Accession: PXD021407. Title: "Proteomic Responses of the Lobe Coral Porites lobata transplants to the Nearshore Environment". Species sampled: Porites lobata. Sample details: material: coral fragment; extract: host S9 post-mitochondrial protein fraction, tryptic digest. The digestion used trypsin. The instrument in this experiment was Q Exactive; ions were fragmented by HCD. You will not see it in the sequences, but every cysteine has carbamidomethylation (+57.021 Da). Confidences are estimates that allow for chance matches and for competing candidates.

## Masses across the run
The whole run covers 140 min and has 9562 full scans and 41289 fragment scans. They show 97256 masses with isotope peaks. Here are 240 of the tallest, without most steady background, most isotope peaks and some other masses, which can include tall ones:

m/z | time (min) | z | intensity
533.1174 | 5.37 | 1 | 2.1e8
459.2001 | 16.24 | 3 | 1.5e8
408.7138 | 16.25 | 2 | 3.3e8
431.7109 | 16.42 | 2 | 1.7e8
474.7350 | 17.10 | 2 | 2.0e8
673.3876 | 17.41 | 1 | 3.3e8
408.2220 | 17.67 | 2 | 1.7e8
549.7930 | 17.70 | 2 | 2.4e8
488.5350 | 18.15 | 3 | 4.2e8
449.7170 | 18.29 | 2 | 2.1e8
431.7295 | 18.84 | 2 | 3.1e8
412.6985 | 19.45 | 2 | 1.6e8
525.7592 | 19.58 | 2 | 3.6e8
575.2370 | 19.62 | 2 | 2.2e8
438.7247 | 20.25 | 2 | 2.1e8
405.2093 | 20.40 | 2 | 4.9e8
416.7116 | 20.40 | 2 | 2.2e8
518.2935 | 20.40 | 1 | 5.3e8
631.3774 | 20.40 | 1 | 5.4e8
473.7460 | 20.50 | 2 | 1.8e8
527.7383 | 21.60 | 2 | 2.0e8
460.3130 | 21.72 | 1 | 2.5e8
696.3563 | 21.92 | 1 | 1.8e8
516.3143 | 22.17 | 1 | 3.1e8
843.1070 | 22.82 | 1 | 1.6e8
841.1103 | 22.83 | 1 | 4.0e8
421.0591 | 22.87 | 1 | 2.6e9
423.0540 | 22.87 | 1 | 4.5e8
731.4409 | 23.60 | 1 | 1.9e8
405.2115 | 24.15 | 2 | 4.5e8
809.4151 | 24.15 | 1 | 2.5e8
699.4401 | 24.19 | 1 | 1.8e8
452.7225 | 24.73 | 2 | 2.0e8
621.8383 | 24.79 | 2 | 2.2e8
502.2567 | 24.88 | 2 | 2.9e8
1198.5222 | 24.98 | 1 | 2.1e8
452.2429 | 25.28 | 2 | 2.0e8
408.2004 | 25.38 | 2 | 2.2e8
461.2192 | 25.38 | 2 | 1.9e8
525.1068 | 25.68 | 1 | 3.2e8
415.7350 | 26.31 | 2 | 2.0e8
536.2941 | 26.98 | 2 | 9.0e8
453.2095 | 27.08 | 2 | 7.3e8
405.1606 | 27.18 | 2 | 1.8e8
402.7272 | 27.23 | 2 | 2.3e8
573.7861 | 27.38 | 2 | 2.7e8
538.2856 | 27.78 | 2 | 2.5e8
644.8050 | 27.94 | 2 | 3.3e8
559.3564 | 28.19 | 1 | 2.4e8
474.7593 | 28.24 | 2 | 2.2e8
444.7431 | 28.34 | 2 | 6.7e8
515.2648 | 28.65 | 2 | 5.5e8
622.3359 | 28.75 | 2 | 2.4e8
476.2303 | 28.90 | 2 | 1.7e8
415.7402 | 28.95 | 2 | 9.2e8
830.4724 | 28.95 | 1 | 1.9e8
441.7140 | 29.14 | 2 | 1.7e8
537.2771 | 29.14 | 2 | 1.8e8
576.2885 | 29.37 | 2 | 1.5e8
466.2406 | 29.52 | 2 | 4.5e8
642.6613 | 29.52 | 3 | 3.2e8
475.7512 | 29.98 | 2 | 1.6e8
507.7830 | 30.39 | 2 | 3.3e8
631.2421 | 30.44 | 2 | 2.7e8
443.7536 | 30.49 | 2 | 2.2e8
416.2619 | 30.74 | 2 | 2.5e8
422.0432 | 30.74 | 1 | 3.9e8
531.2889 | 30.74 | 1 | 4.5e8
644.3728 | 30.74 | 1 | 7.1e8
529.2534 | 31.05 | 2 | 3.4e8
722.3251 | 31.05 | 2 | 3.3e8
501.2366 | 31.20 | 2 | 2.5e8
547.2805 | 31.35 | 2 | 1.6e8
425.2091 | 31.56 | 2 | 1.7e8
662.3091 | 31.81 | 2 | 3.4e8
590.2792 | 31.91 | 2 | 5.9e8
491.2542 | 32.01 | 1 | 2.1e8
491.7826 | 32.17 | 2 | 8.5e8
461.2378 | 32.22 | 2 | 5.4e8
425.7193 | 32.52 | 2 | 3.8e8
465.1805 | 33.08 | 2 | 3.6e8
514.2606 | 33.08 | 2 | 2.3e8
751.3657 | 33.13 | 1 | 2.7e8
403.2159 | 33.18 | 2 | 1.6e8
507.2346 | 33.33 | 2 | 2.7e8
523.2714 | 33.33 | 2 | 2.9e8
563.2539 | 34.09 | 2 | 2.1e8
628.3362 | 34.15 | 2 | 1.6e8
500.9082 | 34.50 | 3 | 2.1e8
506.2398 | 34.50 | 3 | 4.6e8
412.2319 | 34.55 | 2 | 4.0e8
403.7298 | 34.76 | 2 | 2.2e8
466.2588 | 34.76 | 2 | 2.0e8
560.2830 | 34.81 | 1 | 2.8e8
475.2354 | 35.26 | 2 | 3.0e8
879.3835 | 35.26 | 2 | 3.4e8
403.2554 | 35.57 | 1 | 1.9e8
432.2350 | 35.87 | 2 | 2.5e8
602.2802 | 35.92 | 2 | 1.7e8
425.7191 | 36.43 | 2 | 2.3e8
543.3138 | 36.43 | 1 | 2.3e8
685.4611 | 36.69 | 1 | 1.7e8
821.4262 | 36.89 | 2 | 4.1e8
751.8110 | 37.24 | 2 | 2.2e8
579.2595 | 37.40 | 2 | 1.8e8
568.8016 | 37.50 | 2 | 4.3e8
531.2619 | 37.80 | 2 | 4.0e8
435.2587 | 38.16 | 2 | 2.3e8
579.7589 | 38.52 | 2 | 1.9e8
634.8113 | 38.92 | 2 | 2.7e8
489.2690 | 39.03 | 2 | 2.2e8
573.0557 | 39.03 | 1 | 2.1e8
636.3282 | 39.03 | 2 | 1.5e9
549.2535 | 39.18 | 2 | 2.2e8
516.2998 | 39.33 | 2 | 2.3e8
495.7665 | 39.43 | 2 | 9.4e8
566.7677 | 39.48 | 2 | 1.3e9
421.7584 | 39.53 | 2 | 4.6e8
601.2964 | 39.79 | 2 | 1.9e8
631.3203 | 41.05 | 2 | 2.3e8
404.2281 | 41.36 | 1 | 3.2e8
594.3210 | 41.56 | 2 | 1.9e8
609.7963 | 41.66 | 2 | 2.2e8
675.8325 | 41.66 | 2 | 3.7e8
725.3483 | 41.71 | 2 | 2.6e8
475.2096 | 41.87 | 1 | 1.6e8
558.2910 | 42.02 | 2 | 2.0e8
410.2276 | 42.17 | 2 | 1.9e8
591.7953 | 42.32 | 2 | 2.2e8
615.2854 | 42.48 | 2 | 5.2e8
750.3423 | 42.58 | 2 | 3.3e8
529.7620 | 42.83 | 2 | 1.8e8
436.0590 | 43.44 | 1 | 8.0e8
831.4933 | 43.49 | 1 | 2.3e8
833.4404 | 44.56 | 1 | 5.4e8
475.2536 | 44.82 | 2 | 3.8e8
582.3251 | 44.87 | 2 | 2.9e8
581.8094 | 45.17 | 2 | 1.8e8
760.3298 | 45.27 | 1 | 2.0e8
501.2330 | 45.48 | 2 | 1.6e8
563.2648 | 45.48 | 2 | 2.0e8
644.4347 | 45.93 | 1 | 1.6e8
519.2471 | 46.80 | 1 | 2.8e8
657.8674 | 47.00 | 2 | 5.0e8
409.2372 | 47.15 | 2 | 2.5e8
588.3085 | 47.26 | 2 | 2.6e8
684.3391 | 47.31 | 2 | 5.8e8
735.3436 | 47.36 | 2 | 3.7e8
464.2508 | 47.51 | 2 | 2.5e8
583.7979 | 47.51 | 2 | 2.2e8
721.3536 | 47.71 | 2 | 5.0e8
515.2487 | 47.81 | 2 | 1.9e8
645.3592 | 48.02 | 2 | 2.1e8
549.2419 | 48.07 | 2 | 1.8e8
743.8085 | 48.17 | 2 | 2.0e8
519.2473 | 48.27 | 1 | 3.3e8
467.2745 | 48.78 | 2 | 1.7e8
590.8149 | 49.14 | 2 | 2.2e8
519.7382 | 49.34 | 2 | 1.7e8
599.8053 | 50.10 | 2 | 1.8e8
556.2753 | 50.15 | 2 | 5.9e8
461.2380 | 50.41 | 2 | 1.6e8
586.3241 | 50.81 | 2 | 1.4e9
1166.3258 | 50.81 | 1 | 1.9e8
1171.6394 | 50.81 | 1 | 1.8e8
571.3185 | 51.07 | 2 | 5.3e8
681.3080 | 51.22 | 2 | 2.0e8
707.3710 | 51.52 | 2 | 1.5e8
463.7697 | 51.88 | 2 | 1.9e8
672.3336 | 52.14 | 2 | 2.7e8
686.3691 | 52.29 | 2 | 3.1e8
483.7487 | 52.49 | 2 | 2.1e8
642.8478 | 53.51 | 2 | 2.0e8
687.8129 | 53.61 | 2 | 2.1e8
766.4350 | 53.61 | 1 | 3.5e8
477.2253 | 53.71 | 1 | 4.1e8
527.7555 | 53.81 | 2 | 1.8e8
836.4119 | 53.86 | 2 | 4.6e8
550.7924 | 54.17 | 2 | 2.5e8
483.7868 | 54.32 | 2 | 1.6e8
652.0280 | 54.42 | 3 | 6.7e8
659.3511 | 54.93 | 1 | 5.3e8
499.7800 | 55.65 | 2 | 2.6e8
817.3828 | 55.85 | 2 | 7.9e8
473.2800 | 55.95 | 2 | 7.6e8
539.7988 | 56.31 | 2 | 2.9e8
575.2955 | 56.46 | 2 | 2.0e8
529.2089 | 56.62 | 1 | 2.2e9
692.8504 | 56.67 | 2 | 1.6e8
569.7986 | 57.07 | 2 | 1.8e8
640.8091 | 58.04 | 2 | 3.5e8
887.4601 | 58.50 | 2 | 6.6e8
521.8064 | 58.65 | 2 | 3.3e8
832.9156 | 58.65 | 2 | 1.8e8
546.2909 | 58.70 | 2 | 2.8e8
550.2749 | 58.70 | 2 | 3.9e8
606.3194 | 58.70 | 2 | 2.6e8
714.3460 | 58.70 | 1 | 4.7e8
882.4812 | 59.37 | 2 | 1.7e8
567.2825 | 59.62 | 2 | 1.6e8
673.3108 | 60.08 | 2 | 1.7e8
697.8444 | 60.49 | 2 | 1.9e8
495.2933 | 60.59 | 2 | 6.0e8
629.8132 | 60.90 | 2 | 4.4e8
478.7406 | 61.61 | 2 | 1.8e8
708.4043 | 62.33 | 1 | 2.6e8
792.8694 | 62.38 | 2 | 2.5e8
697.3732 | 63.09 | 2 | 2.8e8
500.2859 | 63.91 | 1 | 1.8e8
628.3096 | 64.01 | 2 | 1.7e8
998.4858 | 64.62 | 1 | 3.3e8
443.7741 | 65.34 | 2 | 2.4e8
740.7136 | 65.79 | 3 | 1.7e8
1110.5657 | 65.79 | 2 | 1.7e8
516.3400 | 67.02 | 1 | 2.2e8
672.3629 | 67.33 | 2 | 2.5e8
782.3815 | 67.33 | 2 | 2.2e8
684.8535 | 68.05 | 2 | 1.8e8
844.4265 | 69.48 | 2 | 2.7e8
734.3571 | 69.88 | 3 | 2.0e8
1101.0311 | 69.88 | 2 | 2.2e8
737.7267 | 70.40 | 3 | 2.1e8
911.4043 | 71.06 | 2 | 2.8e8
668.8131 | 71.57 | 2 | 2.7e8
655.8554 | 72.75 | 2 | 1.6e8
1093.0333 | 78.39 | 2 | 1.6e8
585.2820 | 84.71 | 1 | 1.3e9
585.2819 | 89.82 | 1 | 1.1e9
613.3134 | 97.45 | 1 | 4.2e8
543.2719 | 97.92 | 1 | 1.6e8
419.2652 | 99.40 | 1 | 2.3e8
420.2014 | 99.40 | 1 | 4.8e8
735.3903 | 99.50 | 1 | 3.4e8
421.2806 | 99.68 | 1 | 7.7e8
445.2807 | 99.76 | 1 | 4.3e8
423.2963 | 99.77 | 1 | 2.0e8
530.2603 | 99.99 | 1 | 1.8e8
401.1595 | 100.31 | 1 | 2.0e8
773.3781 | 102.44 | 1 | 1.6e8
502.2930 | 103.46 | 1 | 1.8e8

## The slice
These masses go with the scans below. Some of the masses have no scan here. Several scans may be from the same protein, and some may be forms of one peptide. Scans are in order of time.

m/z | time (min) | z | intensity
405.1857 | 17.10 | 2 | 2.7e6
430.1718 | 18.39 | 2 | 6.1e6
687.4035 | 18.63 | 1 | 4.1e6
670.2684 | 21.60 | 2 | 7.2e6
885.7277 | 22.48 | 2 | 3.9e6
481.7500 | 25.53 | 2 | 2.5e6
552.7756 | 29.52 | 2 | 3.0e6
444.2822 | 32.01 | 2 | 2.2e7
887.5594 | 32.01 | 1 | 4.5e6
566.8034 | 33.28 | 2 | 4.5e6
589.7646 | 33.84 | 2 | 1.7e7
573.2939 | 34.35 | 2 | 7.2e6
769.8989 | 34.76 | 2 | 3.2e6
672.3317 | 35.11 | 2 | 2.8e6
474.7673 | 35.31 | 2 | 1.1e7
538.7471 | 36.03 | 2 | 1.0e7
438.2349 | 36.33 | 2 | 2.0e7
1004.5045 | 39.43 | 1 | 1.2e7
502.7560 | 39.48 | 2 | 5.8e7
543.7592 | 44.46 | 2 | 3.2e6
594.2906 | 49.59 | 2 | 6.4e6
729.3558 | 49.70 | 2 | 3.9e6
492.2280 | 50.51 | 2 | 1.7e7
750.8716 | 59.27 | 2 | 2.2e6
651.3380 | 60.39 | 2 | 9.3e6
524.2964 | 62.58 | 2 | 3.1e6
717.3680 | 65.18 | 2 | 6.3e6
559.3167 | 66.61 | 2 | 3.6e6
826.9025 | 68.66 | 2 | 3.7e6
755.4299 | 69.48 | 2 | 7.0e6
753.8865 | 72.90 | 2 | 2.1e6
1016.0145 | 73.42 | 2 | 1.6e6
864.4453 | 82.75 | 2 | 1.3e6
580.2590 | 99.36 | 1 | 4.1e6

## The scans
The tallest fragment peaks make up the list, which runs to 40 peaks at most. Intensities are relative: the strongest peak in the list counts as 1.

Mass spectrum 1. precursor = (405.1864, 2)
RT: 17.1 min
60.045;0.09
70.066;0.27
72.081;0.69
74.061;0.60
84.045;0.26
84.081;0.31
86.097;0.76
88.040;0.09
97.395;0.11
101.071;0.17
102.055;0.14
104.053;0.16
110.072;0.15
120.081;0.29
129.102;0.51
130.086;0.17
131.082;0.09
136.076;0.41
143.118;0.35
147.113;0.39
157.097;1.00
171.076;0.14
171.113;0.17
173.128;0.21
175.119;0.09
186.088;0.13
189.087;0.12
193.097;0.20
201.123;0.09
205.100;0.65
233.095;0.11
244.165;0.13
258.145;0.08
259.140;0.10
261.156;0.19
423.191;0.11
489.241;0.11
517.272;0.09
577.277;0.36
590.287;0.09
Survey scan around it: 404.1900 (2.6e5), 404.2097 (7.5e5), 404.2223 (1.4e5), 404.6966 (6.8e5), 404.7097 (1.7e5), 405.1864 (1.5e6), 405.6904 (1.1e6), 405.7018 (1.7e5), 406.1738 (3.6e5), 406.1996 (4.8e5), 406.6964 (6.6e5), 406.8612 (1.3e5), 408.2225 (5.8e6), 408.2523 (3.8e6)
Putative peptide: TMANMNK (very low)
Annotation:
205.100 a2
74.061 a1
129.102 y1-H2O
147.113 y1
577.277 y5
84.081 imm K-NH3
261.156 y2
130.086 y1-NH3
104.053 imm M
233.095 b2

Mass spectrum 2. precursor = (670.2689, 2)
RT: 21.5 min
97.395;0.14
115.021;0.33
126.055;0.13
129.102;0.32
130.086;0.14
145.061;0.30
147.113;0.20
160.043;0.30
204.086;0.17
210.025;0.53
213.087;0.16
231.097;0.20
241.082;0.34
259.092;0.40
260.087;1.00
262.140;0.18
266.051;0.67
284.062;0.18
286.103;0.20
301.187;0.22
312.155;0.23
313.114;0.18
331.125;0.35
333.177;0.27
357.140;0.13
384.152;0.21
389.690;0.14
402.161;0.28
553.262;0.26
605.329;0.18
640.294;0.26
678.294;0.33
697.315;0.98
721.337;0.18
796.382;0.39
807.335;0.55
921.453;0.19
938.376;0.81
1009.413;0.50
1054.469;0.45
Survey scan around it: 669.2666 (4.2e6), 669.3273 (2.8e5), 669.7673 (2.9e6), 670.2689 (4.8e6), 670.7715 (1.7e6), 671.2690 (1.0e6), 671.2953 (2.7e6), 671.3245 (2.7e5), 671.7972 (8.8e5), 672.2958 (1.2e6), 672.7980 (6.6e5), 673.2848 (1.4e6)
Putative peptide: SGDAAMETDEGEK (high)
Annotation:
260.087 b3
938.376 y8
807.335 y7
1009.413 y9
331.125 b4
678.294 y6
129.102 y1-H2O
145.061 b2
402.161 b5
333.177 y3
384.152 b5-H2O
147.113 y1
313.114 b4-H2O
130.086 y1-NH3

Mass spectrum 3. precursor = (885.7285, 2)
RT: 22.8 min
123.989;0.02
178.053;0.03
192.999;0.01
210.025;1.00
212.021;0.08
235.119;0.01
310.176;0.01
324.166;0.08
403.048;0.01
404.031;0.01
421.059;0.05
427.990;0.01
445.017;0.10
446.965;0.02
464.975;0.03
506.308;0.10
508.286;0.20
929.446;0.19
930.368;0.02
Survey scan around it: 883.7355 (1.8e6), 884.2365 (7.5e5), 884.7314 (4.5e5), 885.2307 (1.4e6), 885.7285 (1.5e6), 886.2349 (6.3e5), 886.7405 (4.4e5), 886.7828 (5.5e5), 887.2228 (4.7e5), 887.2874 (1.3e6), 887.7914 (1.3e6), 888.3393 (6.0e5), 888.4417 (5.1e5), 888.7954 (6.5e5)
Putative peptide: unassigned

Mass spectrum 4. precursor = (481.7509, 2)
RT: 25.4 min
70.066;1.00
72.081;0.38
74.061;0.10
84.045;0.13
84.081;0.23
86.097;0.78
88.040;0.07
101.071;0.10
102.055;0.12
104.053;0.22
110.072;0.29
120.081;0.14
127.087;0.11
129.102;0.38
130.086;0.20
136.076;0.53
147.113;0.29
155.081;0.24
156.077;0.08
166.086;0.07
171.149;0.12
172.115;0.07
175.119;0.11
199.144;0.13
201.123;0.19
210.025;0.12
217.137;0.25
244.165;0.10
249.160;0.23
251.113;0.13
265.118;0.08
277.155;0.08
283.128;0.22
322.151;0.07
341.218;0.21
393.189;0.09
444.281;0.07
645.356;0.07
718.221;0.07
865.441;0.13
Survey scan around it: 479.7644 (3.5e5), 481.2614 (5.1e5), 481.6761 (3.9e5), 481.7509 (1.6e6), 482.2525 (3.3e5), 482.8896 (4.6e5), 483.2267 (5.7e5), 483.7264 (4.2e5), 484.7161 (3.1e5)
Putative peptide: PGYSNPTVK (high)
Annotation:
70.066 imm P
136.076 imm Y
72.081 imm V
129.102 y1-H2O
147.113 y1
155.081 b2
84.081 imm K-NH3
130.086 y1-NH3
865.441 y8
127.087 a2
74.061 imm T
645.356 y6
444.281 y4

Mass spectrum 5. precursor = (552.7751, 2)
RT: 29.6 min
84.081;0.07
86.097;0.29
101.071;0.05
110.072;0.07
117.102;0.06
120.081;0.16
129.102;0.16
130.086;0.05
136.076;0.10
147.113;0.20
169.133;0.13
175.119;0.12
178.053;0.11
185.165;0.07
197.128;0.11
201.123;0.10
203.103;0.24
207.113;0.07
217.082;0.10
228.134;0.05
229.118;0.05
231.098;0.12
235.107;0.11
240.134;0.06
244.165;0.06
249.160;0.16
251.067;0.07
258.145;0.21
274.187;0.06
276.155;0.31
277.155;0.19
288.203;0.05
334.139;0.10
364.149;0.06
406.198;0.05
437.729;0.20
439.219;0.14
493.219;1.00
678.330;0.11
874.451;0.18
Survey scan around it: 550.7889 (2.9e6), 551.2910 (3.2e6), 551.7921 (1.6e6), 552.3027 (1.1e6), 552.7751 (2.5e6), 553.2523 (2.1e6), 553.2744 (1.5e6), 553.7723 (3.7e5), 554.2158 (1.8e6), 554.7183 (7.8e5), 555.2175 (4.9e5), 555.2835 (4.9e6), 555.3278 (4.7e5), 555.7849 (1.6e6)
Putative peptide: TEPVLSESDK (fairly high)
Annotation:
86.097 imm L/I
203.103 a2
437.729 y8 2+
147.113 y1
874.451 y8
129.102 y1-H2O
231.098 b2
678.330 y6
84.081 imm K-NH3
130.086 y1-NH3

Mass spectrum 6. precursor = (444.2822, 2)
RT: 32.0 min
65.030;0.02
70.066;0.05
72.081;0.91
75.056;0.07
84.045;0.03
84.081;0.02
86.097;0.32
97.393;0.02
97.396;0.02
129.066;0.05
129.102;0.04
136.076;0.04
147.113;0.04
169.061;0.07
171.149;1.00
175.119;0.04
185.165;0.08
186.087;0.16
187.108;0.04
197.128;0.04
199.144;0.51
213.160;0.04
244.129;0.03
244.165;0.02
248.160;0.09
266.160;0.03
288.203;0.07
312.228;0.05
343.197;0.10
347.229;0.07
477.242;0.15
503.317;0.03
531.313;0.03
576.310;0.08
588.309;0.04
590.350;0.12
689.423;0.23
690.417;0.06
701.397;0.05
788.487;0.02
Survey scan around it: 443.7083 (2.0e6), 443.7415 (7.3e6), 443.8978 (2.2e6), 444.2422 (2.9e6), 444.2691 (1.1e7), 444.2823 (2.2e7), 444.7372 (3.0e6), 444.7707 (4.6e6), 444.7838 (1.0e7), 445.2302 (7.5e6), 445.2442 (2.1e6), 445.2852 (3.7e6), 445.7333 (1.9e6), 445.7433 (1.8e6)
Putative peptide: VVVSGVVTK (high)
Annotation:
171.149 a2
72.081 imm V
199.144 b2
689.423 y7
590.350 y6
343.197 internal VVSG
248.160 y2
347.229 y3
129.102 y1-H2O
147.113 y1
187.108 internal VS
244.129 internal VSG
503.317 y5
84.081 imm K-NH3
788.487 y8

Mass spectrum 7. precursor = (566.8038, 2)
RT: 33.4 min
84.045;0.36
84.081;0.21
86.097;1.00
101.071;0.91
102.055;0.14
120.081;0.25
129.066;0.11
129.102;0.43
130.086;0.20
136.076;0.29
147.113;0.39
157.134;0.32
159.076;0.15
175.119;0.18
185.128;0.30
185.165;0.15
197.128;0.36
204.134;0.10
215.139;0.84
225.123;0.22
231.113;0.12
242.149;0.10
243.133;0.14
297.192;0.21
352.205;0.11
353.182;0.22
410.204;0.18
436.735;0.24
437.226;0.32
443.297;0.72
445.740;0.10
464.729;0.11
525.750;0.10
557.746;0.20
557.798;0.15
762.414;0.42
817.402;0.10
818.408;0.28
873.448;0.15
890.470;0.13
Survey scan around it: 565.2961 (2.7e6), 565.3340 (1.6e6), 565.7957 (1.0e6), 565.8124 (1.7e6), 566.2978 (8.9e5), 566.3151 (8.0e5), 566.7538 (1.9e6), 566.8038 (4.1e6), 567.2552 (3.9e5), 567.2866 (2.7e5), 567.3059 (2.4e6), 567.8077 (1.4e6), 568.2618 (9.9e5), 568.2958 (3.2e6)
Putative peptide: EIQGFDPAKK (fairly high)
Annotation:
86.097 imm L/I
101.071 imm Q
215.139 a2
443.297 y4
129.102 y1-H2O
762.414 y7
147.113 y1
84.045 imm E-H2O
437.226 y8-NH3 2+
120.081 imm F
436.735 y8-H2O 2+
353.182 b3-H2O
225.123 b2-H2O
297.192 internal PAK
84.081 imm K-NH3
130.086 y1-NH3
410.204 b4-H2O
873.448 y8-NH3
557.798 prec-H2O 2+
243.133 b2
102.055 a1
890.470 y8
445.740 y8 2+
242.149 internal IQ

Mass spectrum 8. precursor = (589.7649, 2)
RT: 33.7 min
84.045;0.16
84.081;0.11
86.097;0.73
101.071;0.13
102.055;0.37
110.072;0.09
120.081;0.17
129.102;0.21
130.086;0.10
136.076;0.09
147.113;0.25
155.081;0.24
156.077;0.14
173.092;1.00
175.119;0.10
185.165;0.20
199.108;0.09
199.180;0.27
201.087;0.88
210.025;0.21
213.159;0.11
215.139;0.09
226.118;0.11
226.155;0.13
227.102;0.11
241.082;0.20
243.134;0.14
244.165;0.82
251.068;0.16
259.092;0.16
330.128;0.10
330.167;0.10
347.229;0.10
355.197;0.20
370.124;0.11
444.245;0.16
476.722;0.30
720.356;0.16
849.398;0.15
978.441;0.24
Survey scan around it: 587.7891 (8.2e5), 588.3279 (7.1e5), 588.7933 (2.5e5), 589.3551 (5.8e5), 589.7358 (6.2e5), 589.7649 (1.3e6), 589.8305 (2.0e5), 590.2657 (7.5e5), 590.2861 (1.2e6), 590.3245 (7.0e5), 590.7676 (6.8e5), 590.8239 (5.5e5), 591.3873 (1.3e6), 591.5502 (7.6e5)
Putative peptide: AEEEEFAEPK (high)
Annotation:
173.092 a2
201.087 b2
244.165 y2
102.055 imm E
147.113 y1
978.441 y8
129.102 y1-H2O
355.197 y3-H2O
241.082 internal EE-H2O
120.081 imm F
259.092 internal EE
444.245 y4
84.045 imm E-H2O
720.356 y6
849.398 y7
226.155 y2-H2O
84.081 imm K-NH3
227.102 internal EP
130.086 y1-NH3
330.128 b3
199.108 internal EP-CO

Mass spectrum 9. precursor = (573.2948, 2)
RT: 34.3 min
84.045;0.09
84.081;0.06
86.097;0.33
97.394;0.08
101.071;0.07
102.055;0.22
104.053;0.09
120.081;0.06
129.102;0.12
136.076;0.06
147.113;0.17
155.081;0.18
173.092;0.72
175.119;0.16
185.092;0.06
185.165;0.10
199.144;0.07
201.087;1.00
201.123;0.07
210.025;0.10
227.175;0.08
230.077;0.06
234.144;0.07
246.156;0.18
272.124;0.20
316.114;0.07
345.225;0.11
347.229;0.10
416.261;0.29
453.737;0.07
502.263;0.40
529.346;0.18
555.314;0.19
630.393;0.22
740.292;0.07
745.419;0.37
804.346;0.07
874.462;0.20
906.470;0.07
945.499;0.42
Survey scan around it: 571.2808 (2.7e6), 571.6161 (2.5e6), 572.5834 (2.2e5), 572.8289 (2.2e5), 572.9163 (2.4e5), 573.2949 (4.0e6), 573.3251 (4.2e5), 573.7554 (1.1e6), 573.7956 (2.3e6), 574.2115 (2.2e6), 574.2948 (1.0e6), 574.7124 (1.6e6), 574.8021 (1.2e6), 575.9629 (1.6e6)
Putative peptide: AEAEDTIAVAR (high)
Annotation:
201.087 b2
173.092 a2
945.499 y9
745.419 y7
86.097 imm L/I
416.261 y4
630.393 y6
102.055 imm E
874.462 y8
272.124 b3
246.156 y2
529.346 y5
175.119 y1
345.225 y3
84.045 imm E-H2O
316.114 internal AED

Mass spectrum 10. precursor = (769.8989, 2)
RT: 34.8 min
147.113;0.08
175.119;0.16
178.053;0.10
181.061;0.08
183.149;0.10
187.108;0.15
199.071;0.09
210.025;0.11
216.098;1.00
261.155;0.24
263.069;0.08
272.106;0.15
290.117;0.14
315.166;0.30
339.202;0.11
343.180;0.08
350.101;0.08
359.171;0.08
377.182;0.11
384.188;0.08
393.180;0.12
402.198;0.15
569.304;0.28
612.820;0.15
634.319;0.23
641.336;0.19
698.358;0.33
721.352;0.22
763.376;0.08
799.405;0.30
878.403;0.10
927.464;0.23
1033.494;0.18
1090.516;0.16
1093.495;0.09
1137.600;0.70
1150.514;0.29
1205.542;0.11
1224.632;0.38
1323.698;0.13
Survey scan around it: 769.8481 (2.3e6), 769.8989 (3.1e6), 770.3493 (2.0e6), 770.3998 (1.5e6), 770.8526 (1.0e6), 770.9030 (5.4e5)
Putative peptide: SQVSPIQTGPGPAGSR (high)
Annotation:
216.098 b2
1137.600 y12
1224.632 y13
698.358 y8
315.166 b3
799.405 y9
569.304 y12 2+
927.464 y10
641.336 y7
175.119 y1
612.820 y13 2+
402.198 b4
1323.698 y14
339.202 internal PIQ
199.071 b2-NH3
384.188 b4-H2O
Probably co-isolated: VSM(+15.99)DGPSQSPFEGGK [z=2] - y1 147.113, b2 187.108, y3 261.155, y6 634.319, y7 721.352, y10 1033.494, y11 1090.516, y12 1205.542

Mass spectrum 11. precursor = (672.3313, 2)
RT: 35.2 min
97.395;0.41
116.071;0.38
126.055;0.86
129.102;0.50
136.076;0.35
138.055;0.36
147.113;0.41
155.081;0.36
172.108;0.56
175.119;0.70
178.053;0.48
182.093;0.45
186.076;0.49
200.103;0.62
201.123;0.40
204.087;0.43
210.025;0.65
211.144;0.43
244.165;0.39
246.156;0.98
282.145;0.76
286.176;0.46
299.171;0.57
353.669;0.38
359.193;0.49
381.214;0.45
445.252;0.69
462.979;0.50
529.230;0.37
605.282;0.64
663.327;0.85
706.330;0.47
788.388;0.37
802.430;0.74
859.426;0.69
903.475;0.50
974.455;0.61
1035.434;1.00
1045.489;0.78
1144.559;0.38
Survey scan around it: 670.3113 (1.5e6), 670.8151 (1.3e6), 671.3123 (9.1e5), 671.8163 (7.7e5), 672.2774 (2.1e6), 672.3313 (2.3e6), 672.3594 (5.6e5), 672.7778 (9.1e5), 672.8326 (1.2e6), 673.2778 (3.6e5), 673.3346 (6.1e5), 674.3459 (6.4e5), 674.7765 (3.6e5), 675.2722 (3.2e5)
Putative peptide: QAVADADADLQAR (high)
Annotation:
246.156 y2
663.327 prec-H2O 2+
1045.489 y10
282.145 b3-NH3
175.119 y1
859.426 y8
200.103 b2
974.455 y9
299.171 b3
172.108 a2
182.093 b2-H2O
1144.559 y11
788.388 y7

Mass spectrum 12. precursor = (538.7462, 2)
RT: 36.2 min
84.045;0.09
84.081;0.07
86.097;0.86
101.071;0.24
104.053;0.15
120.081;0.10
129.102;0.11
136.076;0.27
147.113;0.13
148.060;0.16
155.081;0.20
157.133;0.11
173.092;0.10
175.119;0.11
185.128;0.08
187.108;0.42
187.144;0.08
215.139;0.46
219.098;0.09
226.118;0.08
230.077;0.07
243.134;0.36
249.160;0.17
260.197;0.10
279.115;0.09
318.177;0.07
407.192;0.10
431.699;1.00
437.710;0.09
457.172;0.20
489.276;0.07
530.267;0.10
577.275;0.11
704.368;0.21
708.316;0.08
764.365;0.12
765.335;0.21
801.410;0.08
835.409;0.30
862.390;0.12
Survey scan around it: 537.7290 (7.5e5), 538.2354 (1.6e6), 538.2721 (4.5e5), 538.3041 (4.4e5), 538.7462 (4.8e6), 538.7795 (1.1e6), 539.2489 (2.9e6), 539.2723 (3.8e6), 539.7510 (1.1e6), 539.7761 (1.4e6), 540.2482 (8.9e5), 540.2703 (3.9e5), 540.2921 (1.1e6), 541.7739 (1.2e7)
Putative peptide: DVPGMMQGGGK (high)
Annotation:
431.699 y9 2+
187.108 a2
101.071 imm Q
765.335 y8
104.053 imm M
147.113 y1
862.390 y9
577.275 y6
129.102 y1-H2O
84.045 imm Q-NH3
708.316 y7
84.081 imm K-NH3
318.177 y4

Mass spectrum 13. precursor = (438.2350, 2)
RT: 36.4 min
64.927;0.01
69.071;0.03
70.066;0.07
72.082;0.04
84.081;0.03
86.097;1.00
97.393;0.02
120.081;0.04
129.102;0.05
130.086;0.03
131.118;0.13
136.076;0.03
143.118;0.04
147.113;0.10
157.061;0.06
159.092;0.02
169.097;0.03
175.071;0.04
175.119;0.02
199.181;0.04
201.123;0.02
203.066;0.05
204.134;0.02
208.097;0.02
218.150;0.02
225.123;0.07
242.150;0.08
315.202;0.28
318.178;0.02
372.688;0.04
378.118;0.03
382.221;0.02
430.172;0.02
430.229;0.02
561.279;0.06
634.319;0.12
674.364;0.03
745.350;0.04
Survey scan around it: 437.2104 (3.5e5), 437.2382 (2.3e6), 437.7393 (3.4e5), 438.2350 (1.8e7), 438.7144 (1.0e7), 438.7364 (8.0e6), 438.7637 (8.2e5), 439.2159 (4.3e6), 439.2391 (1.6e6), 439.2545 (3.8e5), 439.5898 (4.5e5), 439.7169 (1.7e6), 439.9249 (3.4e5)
Putative peptide: IQGFDPAK (high)
Annotation:
86.097 imm L/I
315.202 y3
634.319 y6
147.113 y1
242.150 b2
225.123 b2-NH3
70.066 imm P
129.102 y1-H2O
745.350 y7-NH3
120.081 imm F
372.688 y7-H2O 2+
169.097 internal PA
130.086 y1-NH3
84.081 imm K-NH3
218.150 y2
201.123 y2-NH3
430.229 y4

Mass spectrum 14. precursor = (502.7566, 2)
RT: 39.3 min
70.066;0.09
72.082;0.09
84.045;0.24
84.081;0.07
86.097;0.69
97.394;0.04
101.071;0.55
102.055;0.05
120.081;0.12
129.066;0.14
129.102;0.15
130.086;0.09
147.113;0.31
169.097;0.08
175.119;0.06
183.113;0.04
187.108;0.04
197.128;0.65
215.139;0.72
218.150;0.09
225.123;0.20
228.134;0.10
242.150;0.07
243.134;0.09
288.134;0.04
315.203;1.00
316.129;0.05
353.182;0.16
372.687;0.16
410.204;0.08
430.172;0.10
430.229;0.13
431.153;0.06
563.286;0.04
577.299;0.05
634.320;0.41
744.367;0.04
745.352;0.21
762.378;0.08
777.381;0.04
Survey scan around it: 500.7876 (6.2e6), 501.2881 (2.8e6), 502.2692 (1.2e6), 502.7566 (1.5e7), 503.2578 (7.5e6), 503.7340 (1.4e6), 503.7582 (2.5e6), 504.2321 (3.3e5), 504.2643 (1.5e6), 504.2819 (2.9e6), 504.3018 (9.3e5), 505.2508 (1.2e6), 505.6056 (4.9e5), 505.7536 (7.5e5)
Against scan 7, this peptide measures about 128.09 Da lighter. Recurring here: scan 7's b2 and y1. Shifted by that mass: that scan's y4 to 315.203 (y3 here), y7 to 634.320 (y6 here), y8 to 762.378 (y7 here).
Putative peptide: EIQGFDPAK (high)
Annotation:
315.203 y3
215.139 a2
86.097 imm L/I
101.071 imm Q
634.320 y6
147.113 y1
84.045 imm E-H2O
745.352 y7-NH3
225.123 b2-H2O
353.182 b3-H2O
372.687 y7-H2O 2+
129.102 y1-H2O
430.229 y4
120.081 imm F
70.066 imm P
243.134 b2
218.150 y2
130.086 y1-NH3
762.378 y7
410.204 b4-H2O
169.097 internal PA
242.150 internal IQ
84.081 imm K-NH3
577.299 y5
102.055 a1
744.367 y7-H2O

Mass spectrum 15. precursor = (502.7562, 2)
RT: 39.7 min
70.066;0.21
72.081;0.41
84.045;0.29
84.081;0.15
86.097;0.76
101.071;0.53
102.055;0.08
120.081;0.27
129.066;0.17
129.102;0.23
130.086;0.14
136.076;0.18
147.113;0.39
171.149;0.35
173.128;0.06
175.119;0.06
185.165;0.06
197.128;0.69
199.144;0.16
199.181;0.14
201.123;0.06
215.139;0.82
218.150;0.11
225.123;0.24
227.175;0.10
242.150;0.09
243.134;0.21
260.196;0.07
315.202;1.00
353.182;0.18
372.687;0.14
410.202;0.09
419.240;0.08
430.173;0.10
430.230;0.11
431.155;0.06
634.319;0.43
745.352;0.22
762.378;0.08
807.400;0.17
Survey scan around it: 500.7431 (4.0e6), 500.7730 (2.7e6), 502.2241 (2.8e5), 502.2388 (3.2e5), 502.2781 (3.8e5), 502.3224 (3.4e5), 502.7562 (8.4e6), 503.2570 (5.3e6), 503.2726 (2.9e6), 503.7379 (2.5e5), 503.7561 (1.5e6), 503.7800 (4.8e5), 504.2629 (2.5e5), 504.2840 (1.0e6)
Same precursor as scan 14 and at about the same time. Shared peaks include that scan's b2, y1, y2, y3, y4, y6 and y7.
Putative peptide: EIQGFDPAK (high)
Annotation:
315.202 y3
215.139 a2
86.097 imm L/I
101.071 imm Q
634.319 y6
147.113 y1
84.045 imm E-H2O
120.081 imm F
225.123 b2-H2O
129.102 y1-H2O
745.352 y7-NH3
243.134 b2
70.066 imm P
353.182 b3-H2O
84.081 imm K-NH3
372.687 y7-H2O 2+
130.086 y1-NH3
430.230 y4
218.150 y2
242.150 internal IQ
410.202 b4-H2O
762.378 y7
102.055 a1
201.123 y2-NH3

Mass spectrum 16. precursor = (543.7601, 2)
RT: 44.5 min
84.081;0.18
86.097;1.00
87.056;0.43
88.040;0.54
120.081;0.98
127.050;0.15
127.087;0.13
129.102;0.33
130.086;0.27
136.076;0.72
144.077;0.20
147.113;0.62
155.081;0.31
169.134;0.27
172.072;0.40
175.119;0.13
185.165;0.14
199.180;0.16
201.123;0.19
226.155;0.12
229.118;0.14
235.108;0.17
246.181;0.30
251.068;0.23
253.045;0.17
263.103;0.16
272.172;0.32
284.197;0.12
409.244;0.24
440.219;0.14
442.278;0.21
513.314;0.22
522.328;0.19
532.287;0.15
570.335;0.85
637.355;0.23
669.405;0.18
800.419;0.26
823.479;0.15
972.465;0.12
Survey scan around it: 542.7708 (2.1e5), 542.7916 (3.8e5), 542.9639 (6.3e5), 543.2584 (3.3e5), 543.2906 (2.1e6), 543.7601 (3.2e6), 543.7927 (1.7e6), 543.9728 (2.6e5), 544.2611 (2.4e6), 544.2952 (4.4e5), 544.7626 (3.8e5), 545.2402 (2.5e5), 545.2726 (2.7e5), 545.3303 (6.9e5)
Putative peptide: NGDYDLYVK (high)
Annotation:
86.097 imm L/I
136.076 imm Y
147.113 y1
88.040 imm D
87.056 a1
172.072 b2
129.102 y1-H2O
246.181 y2
130.086 y1-NH3
800.419 y6
409.244 y3
637.355 y5
144.077 a2
522.328 y4
201.123 internal DL-CO
84.081 imm K-NH3
229.118 internal DL
972.465 y8

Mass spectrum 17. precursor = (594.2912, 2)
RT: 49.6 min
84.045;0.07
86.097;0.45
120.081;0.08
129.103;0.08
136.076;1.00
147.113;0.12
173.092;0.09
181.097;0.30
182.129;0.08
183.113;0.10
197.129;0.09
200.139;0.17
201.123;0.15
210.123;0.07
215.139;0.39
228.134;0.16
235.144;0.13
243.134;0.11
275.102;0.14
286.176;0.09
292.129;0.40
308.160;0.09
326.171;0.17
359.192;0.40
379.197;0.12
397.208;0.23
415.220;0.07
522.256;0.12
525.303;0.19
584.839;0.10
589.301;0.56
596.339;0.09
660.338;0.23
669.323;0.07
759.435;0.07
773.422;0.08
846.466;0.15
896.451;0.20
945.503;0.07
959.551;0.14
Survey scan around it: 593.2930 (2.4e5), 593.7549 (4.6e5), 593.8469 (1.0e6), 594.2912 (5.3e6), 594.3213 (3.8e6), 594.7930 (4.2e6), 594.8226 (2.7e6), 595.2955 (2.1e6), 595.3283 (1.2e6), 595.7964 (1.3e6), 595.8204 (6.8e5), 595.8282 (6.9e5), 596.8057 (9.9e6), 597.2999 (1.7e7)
Putative peptide: YQVQFYPDK (high)
Annotation:
136.076 imm Y
359.192 y3
292.129 b2
896.451 y7
275.102 b2-NH3
522.256 y4
147.113 y1
120.081 imm F
129.103 y1-H2O
669.323 y5
84.045 imm Q-NH3
Probably co-isolated: EITALAPPTM(+15.99)K [z=2] - b2 243.134, b4 415.220, y5 589.301, y6 660.338, y7 773.422, y9 945.503

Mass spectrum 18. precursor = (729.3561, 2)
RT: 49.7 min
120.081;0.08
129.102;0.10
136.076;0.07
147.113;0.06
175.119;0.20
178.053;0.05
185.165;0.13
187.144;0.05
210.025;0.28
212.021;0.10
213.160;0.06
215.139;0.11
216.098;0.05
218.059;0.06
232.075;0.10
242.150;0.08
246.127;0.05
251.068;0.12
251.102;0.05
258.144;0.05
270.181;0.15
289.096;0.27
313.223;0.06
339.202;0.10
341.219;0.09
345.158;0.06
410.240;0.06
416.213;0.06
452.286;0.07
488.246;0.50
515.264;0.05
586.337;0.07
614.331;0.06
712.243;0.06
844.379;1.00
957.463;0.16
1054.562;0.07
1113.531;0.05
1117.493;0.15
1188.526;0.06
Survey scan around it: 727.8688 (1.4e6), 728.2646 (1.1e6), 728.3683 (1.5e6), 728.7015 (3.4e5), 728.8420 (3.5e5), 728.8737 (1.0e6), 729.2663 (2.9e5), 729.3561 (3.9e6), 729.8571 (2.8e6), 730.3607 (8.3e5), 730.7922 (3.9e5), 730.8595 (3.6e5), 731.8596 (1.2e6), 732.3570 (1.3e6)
Putative peptide: VGLACLPSGDPTDR (fairly high)
Annotation:
844.379 y8
488.246 y4
175.119 y1
957.463 y9
270.181 b3
1117.493 y10
232.075 internal AC
129.102 a2
341.219 b4
242.150 internal GLA
586.337 a6
345.158 internal LAC
313.223 a4
1188.526 y11
614.331 b6

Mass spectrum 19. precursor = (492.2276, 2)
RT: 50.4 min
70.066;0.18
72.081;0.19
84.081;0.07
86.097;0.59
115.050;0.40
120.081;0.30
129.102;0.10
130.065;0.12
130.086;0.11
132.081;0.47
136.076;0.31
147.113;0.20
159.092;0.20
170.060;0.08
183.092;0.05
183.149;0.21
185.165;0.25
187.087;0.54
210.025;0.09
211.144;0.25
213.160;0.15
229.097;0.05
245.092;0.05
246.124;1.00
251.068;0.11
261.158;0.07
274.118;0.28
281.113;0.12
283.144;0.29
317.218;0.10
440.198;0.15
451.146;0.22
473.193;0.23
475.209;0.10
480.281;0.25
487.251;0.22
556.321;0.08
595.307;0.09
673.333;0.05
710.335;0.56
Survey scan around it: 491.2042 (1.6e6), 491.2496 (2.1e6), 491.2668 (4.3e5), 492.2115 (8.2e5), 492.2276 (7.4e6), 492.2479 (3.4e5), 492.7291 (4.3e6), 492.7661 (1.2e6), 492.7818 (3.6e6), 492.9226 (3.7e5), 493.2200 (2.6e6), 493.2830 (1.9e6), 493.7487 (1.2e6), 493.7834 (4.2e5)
Putative peptide: SWDDYGIK (high)
Annotation:
246.124 a2
86.097 imm L/I
710.335 y6
136.076 imm Y
274.118 b2
480.281 y4
451.146 internal DDYG
159.092 imm W
147.113 y1
440.198 y7-NH3 2+
130.086 y1-NH3
317.218 y3
129.102 y1-H2O
595.307 y5
84.081 imm K-NH3

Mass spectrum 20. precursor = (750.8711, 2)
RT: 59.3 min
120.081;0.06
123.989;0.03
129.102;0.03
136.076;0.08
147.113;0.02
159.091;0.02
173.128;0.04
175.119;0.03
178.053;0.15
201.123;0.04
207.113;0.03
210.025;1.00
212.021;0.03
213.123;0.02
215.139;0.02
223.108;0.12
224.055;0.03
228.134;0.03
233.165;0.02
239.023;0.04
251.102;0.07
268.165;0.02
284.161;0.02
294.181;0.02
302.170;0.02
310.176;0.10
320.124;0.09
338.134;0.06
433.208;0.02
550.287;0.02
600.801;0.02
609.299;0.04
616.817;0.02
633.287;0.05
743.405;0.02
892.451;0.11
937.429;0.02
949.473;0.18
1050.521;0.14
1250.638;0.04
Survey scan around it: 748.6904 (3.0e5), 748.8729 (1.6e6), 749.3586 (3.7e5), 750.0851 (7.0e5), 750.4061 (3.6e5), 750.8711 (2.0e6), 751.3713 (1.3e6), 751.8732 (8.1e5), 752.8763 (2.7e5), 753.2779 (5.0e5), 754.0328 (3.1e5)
Putative peptide: SYSLTGPSVFESAR (high)
Annotation:
949.473 y9
1050.521 y10
223.108 a2
320.124 b3-H2O
136.076 imm Y
251.102 b2
120.081 imm F
338.134 b3
1250.638 y12
175.119 y1
433.208 b4-H2O
284.161 internal PSV
302.170 internal SLT
616.817 y12-H2O 2+

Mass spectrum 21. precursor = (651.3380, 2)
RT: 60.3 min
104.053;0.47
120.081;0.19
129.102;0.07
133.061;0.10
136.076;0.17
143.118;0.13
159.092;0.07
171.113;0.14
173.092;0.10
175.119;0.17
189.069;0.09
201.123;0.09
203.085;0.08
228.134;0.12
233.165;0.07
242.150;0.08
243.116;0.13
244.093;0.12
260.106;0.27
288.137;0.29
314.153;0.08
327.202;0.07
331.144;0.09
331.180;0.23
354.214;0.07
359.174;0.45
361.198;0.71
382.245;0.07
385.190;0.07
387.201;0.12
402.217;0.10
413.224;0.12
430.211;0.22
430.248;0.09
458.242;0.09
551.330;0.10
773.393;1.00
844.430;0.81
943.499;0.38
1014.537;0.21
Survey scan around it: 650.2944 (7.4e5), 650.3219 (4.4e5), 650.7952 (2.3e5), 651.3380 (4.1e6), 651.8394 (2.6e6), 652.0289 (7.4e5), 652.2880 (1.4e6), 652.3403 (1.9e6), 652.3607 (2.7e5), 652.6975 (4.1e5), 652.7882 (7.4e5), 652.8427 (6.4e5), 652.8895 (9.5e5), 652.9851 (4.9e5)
Putative peptide: VGMAVAPVTDWR (high)
Annotation:
773.393 y6
844.430 y7
361.198 y2
104.053 imm M
359.174 b4
943.499 y8
288.137 b3
260.106 internal GMA
331.180 a4
1014.537 y9
175.119 y1
171.113 internal AV
143.118 internal AV-CO
387.201 y6 2+
189.069 internal GM
430.248 a5
458.242 b5
201.123 internal VT
242.150 internal AVA
203.085 internal MA
129.102 a2
159.092 imm W

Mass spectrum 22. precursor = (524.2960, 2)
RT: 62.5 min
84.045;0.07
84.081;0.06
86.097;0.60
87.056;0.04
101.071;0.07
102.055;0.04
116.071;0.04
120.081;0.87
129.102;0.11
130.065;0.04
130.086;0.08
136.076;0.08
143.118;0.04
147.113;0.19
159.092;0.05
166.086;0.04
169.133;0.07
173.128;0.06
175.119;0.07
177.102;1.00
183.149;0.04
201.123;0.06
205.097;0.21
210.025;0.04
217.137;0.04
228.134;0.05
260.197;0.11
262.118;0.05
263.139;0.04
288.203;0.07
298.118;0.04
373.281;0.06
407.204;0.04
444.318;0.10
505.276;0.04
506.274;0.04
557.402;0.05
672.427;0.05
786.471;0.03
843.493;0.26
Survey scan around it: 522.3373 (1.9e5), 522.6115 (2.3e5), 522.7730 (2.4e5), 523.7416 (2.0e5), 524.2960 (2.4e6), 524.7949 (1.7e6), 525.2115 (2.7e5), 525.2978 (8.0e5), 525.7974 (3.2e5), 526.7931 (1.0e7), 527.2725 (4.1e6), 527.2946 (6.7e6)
Putative peptide: GFGNDIALLK (high)
Annotation:
177.102 a2
120.081 imm F
86.097 imm L/I
843.493 y8
205.097 b2
147.113 y1
129.102 y1-H2O
260.197 y2
444.318 y4
130.086 y1-NH3
373.281 y3
84.081 imm K-NH3
672.427 y6
262.118 b3
557.402 y5
87.056 imm N
786.471 y7

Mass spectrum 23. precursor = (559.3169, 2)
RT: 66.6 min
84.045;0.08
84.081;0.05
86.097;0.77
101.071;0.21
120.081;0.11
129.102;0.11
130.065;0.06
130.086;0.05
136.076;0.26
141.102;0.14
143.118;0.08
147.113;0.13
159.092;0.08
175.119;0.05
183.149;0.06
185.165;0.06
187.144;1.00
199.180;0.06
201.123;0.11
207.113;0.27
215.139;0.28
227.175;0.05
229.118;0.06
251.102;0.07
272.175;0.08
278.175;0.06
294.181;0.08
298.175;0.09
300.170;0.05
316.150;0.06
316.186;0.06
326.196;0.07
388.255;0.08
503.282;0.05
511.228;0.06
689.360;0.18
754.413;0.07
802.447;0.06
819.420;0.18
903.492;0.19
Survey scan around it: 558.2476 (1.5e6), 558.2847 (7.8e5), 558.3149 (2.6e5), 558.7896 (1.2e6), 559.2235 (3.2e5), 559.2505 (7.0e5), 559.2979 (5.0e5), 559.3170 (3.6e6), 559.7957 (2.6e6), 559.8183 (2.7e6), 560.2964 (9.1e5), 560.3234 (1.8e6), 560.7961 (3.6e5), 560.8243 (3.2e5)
Putative peptide: TLTIWDLQK (high)
Annotation:
187.144 a2
86.097 imm L/I
215.139 b2
101.071 imm Q
903.492 y7
689.360 y5
147.113 y1
129.102 y1-H2O
201.123 internal DL-CO
298.175 b3-H2O
272.175 internal IW-CO
388.255 y3
84.045 imm Q-NH3
159.092 imm W
229.118 internal DL
316.186 b3
802.447 y6
503.282 y4
300.170 internal IW
84.081 imm K-NH3
130.086 y1-NH3

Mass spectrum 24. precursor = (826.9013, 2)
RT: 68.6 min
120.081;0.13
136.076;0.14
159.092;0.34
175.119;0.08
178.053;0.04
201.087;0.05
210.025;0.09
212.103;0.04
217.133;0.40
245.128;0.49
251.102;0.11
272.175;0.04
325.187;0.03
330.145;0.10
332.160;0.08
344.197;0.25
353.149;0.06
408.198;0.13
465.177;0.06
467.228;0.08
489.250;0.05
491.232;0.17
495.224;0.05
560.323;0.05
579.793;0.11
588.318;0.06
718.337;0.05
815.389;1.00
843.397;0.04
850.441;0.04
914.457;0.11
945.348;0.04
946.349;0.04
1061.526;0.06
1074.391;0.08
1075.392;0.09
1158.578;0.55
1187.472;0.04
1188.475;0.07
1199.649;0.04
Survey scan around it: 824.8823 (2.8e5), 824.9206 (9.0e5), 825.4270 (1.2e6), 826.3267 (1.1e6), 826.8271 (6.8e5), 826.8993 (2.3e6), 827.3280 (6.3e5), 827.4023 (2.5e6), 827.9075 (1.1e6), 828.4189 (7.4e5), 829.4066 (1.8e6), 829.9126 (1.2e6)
Putative peptide: YSPFPFVPPSETER (high)
Annotation:
815.389 y7
1158.578 y10
245.128 internal PF
217.133 internal PF-CO
344.197 internal PFV
136.076 imm Y
120.081 imm F
408.198 y7 2+
251.102 b2
914.457 y8
579.793 y10 2+
330.145 b3-H2O
467.228 a4
175.119 y1
332.160 internal SPF
1061.526 y9
588.318 internal PFPFV
489.250 internal PFPF
495.224 b4
718.337 y6

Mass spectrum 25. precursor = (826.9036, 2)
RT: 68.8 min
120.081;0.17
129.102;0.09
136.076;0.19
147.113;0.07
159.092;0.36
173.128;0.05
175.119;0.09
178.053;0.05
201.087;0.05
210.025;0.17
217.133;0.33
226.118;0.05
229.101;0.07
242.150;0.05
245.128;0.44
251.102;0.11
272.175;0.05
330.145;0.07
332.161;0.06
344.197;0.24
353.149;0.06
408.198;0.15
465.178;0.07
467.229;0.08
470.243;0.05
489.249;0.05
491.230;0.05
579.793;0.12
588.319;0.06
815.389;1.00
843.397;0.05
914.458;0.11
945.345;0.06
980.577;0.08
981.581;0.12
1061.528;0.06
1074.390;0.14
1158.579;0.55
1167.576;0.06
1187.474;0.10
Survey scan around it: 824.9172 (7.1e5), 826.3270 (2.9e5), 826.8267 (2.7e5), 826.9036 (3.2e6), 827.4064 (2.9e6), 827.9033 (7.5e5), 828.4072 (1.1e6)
The same precursor as scan 24 and at about the same time. Recurring here: that scan's b2, y1, y7, y7 2+, y8, y9, y10 and y10 2+.
Putative peptide: YSPFPFVPPSETER (fairly high)
Annotation:
815.389 y7
1158.579 y10
245.128 internal PF
217.133 internal PF-CO
344.197 internal PFV
136.076 imm Y
120.081 imm F
408.198 y7 2+
579.793 y10 2+
251.102 b2
914.458 y8
175.119 y1
330.145 b3-H2O
1061.528 y9
588.319 internal PFPFV
332.161 internal SPF
489.249 internal PFPF

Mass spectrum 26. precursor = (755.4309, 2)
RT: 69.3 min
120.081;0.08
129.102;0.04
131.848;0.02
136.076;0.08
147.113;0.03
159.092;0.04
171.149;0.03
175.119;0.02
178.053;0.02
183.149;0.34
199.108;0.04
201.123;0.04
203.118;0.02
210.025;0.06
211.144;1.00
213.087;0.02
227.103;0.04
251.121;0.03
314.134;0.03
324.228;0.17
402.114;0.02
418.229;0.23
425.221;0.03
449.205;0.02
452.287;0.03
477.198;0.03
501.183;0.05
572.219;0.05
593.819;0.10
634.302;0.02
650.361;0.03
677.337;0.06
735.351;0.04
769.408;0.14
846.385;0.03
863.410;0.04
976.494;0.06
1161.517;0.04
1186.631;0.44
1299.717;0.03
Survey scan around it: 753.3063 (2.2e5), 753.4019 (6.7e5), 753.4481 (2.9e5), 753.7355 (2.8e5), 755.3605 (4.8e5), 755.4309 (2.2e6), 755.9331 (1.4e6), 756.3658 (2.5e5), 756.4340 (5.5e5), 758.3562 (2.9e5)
Putative peptide: PLIPLLQTTDPSSK (high)
Annotation:
211.144 b2
1186.631 y11
183.149 a2
418.229 y4
324.228 b3
593.819 y11 2+
976.494 y9
735.351 y7
863.410 y8
129.102 y1-H2O
147.113 y1
452.287 internal PLLQ
1299.717 y12
846.385 y8-NH3
650.361 y12 2+
314.134 internal TDP
213.087 internal DP
634.302 y6

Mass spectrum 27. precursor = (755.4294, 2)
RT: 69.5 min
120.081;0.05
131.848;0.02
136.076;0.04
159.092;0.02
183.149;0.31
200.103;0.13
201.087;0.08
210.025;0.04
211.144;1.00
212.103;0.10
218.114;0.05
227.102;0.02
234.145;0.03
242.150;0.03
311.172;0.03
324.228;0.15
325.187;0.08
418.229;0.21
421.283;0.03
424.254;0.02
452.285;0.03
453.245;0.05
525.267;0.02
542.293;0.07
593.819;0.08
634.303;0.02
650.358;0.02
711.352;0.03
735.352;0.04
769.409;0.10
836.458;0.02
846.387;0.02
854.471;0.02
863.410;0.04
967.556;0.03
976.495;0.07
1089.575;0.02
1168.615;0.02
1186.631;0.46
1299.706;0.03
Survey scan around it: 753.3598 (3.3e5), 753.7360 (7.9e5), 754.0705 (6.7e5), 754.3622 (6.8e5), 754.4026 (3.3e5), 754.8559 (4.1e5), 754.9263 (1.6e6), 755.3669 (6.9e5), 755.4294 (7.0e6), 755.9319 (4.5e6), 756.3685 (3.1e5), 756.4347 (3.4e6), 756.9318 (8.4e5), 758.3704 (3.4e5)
The same precursor as scan 26 and at about the same time. Recurring here: scan 26's y6, y7, y8, y9, y11, y11 2+, y12 and y12 2+.
Putative peptide: PLIPLLQTTDPSSK (high)
Annotation:
211.144 b2
1186.631 y11
183.149 a2
418.229 y4
324.228 b3
593.819 y11 2+
976.495 y9
735.352 y7
863.410 y8
242.150 internal LQ
421.283 b4
452.285 internal PLLQ
1299.706 y12
234.145 y2
1168.615 y11-H2O
634.303 y6
650.358 y12 2+
1089.575 y10
846.387 y8-NH3

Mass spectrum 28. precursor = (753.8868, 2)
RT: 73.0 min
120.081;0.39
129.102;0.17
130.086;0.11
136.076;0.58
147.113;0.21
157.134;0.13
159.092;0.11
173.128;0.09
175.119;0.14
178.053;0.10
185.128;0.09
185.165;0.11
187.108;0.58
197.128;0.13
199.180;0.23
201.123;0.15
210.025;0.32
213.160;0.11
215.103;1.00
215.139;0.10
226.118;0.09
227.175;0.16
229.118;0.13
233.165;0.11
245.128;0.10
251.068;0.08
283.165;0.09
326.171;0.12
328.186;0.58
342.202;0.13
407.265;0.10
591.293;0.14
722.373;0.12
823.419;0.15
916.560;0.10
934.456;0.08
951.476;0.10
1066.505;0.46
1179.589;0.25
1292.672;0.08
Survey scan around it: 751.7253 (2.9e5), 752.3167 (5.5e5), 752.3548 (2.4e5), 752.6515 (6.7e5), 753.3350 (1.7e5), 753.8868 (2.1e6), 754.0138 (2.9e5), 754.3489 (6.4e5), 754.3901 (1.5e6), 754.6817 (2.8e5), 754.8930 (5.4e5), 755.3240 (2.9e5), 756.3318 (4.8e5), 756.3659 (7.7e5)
Putative peptide: DVLLDQTAEDFIK (high)
Annotation:
215.103 b2
187.108 a2
328.186 b3
1066.505 y9
120.081 imm F
1179.589 y10
199.180 internal LL-CO
147.113 y1
129.102 y1-H2O
227.175 internal LL
201.123 internal LD-CO
823.419 y7
342.202 internal LLD
229.118 internal LD
722.373 y6
185.165 internal VL-CO
213.160 internal VL
130.086 y1-NH3
407.265 y3
951.476 y8
934.456 y8-NH3
1292.672 y11

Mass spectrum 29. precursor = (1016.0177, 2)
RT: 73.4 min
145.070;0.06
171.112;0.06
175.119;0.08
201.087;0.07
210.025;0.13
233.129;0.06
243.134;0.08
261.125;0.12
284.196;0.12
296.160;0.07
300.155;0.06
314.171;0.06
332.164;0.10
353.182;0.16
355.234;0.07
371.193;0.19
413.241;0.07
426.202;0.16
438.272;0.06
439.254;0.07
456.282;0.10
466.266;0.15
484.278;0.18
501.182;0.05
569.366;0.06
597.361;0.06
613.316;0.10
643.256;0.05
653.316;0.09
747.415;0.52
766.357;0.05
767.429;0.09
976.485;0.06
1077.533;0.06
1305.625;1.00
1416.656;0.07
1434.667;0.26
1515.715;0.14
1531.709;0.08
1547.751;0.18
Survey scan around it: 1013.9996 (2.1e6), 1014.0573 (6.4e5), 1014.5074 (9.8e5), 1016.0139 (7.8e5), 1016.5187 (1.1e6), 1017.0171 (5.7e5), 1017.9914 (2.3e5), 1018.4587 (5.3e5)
Putative peptide: EAIGLLEPMTNDPVNYVR (high)
Annotation:
1305.625 y11
747.415 y6
1434.667 y12
371.193 b4
484.278 b5
1547.751 y13
353.182 b4-H2O
466.266 b5-H2O
284.196 internal IGL
456.282 a5
653.316 y11 2+
243.134 internal LE
175.119 y1
413.241 internal GLLE
296.160 b3-H2O
1416.656 y12-H2O
355.234 internal AIGL
201.087 b2
1077.533 y9
597.361 b6
569.366 a6
314.171 b3
171.112 internal IG
976.485 y8

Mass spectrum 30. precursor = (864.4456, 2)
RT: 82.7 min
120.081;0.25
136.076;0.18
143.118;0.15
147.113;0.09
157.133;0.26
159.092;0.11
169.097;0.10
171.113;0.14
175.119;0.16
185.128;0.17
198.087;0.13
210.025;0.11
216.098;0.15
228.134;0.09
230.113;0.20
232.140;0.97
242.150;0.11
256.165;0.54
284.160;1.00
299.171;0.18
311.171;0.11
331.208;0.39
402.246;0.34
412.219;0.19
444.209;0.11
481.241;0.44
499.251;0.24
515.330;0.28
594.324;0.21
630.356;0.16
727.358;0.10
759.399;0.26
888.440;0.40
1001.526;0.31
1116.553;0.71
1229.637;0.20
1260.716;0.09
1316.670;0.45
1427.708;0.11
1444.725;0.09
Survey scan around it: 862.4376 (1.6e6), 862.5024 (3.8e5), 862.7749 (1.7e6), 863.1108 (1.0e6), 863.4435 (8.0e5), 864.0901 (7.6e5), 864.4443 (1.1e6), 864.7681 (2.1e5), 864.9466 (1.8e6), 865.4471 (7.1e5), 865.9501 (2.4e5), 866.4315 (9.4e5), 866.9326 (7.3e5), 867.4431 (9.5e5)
Putative peptide: (+42.01)-AGLQSLDLEEDLAVGR (high)
Annotation:
284.160 b3
232.140 y2
1116.553 y10
256.165 a3
1316.670 y12
481.241 b5-H2O
888.440 y8
331.208 y3
402.246 y4
1001.526 y9
515.330 y5
759.399 y7
157.133 internal LA-CO
499.251 b5
594.324 b6-H2O
1229.637 y11
412.219 b4
299.171 internal GLQ
185.128 internal LA
175.119 y1
630.356 y6
216.098 internal QS
143.118 internal GL-CO
171.113 internal GL
198.087 internal QS-H2O
444.209 internal QSLD
242.150 internal LQ
1427.708 y13-NH3
727.358 b7
1444.725 y13
228.134 internal AVG

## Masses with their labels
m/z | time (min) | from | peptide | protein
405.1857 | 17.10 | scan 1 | TMANMNK (only a guess) | Charged multivesicular body protein 2a (A0ABN8NKZ8), if the peptide is right
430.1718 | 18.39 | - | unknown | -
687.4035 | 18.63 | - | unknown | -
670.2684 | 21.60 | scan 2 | SGDAAMETDEGEK | 26S proteasome non-ATPase regulatory subunit 1 (A0ABN8NIL6)
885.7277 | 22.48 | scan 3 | unknown | -
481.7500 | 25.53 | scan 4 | PGYSNPTVK | Uncharacterized protein (A0ABN8NZZ9)
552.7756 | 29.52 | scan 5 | TEPVLSESDK | 26S proteasome non-ATPase regulatory subunit 1 (A0ABN8NIL6)
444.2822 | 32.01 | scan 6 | VVVSGVVTK | Death-associated protein 1 (A0ABN8NPQ2)
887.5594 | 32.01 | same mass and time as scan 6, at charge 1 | VVVSGVVTK | Death-associated protein 1 (A0ABN8NPQ2)
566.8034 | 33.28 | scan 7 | EIQGFDPAKK | Thypedin (A0ABN8NT82)
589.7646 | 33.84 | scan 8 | AEEEEFAEPK | Death-associated protein 1 (A0ABN8NPQ2)
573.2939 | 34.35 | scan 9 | AEAEDTIAVAR | Uncharacterized protein (A0ABN8NZZ9)
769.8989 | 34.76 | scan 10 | SQVSPIQTGPGPAGSR | Coronin (A0ABN8N1N0)
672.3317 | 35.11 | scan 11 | QAVADADADLQAR | Charged multivesicular body protein 2a (A0ABN8NKZ8)
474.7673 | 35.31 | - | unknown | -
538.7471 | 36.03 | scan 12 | DVPGMMQGGGK | DUF3456 domain-containing protein (A0ABN8QU51)
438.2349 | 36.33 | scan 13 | IQGFDPAK | Thypedin (A0ABN8NT82)
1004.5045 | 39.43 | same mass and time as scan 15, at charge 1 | EIQGFDPAK | Thypedin (A0ABN8NT82)
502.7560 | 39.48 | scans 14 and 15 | EIQGFDPAK | Thypedin (A0ABN8NT82)
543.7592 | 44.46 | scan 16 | NGDYDLYVK | Uncharacterized protein (A0ABN8NZZ9)
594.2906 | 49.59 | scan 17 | YQVQFYPDK | Uncharacterized protein (A0ABN8NZZ9)
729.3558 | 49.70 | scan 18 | VGLACLPSGDPTDR | Uncharacterized protein (A0ABN8NFX5)
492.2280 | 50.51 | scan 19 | SWDDYGIK | DUF3456 domain-containing protein (A0ABN8QU51)
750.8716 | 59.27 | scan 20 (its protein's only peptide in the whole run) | SYSLTGPSVFESAR | Glutamine amidotransferase-like class 1 domain-containing protein 1 (A0ABN8PMW4) (rests on one peptide)
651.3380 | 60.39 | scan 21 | VGMAVAPVTDWR | Uncharacterized protein (A0ABN8NZZ9)
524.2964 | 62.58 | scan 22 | GFGNDIALLK | Uncharacterized protein (A0ABN8NFX5)
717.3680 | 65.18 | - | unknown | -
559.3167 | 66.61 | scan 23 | TLTIWDLQK | Coronin (A0ABN8N1N0)
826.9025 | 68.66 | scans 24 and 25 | YSPFPFVPPSETER | Peptide-N-glycosidase F N-terminal domain-containing protein (A0ABN8RQ72)
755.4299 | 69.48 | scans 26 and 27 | PLIPLLQTTDPSSK | Peptide-N-glycosidase F N-terminal domain-containing protein (A0ABN8RQ72)
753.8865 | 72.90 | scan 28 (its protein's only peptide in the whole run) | DVLLDQTAEDFIK | Uncharacterized protein (A0ABN8PBT6) (rests on one peptide)
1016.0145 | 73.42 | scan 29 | EAIGLLEPMTNDPVNYVR | 26S proteasome non-ATPase regulatory subunit 1 (A0ABN8NIL6)
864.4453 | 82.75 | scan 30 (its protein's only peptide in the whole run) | (+42.01)-AGLQSLDLEEDLAVGR | ADP-ribosylation factor-like protein 2-binding protein (A0ABN8PFA2) (rests on one peptide)
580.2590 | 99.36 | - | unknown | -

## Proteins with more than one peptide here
- Scans 2, 5 and 29: 3 peptides of 26S proteasome non-ATPase regulatory subunit 1 (PLOB_00014800, A0ABN8NIL6). These scans cover residues 297-309, 318-327 and 678-695 of its 969 residues.
- Scans 4, 9, 16, 17 and 21: 5 peptides of Uncharacterized protein (PLOB_00033685, A0ABN8NZZ9). These scans cover residues 297-305, 559-567, 642-652, 690-701 and 769-777 of its 806 residues.
- Scans 6 and 8: 2 peptides of Death-associated protein 1 (PLOB_00022077, A0ABN8NPQ2). These scans cover residues 45-54 and 62-70 of its 113 residues.
- Scans 7, 13, 14 and 15: 3 peptides of Thypedin (PLOB_00027377, A0ABN8NT82). These scans cover residues 436-445 of its 503 residues.
- Scans 10 and 23: 2 peptides of Coronin (PLOB_00043006, A0ABN8N1N0). These scans cover residues 151-159 and 663-678 of its 923 residues.
- Scans 12 and 19: 2 peptides of DUF3456 domain-containing protein (PLOB_00009484, A0ABN8QU51). These scans cover residues 95-102 and 119-129 of its 180 residues.
- Scans 18 and 22: 2 peptides of Uncharacterized protein (PLOB_00016827, A0ABN8NFX5). These scans cover residues 129-138 and 149-162 of its 869 residues.
- Scans 24, 25, 26 and 27: 2 peptides of Peptide-N-glycosidase F N-terminal domain-containing protein (PLOB_00022322, A0ABN8RQ72). These scans cover residues 497-510 and 576-589 of its 726 residues.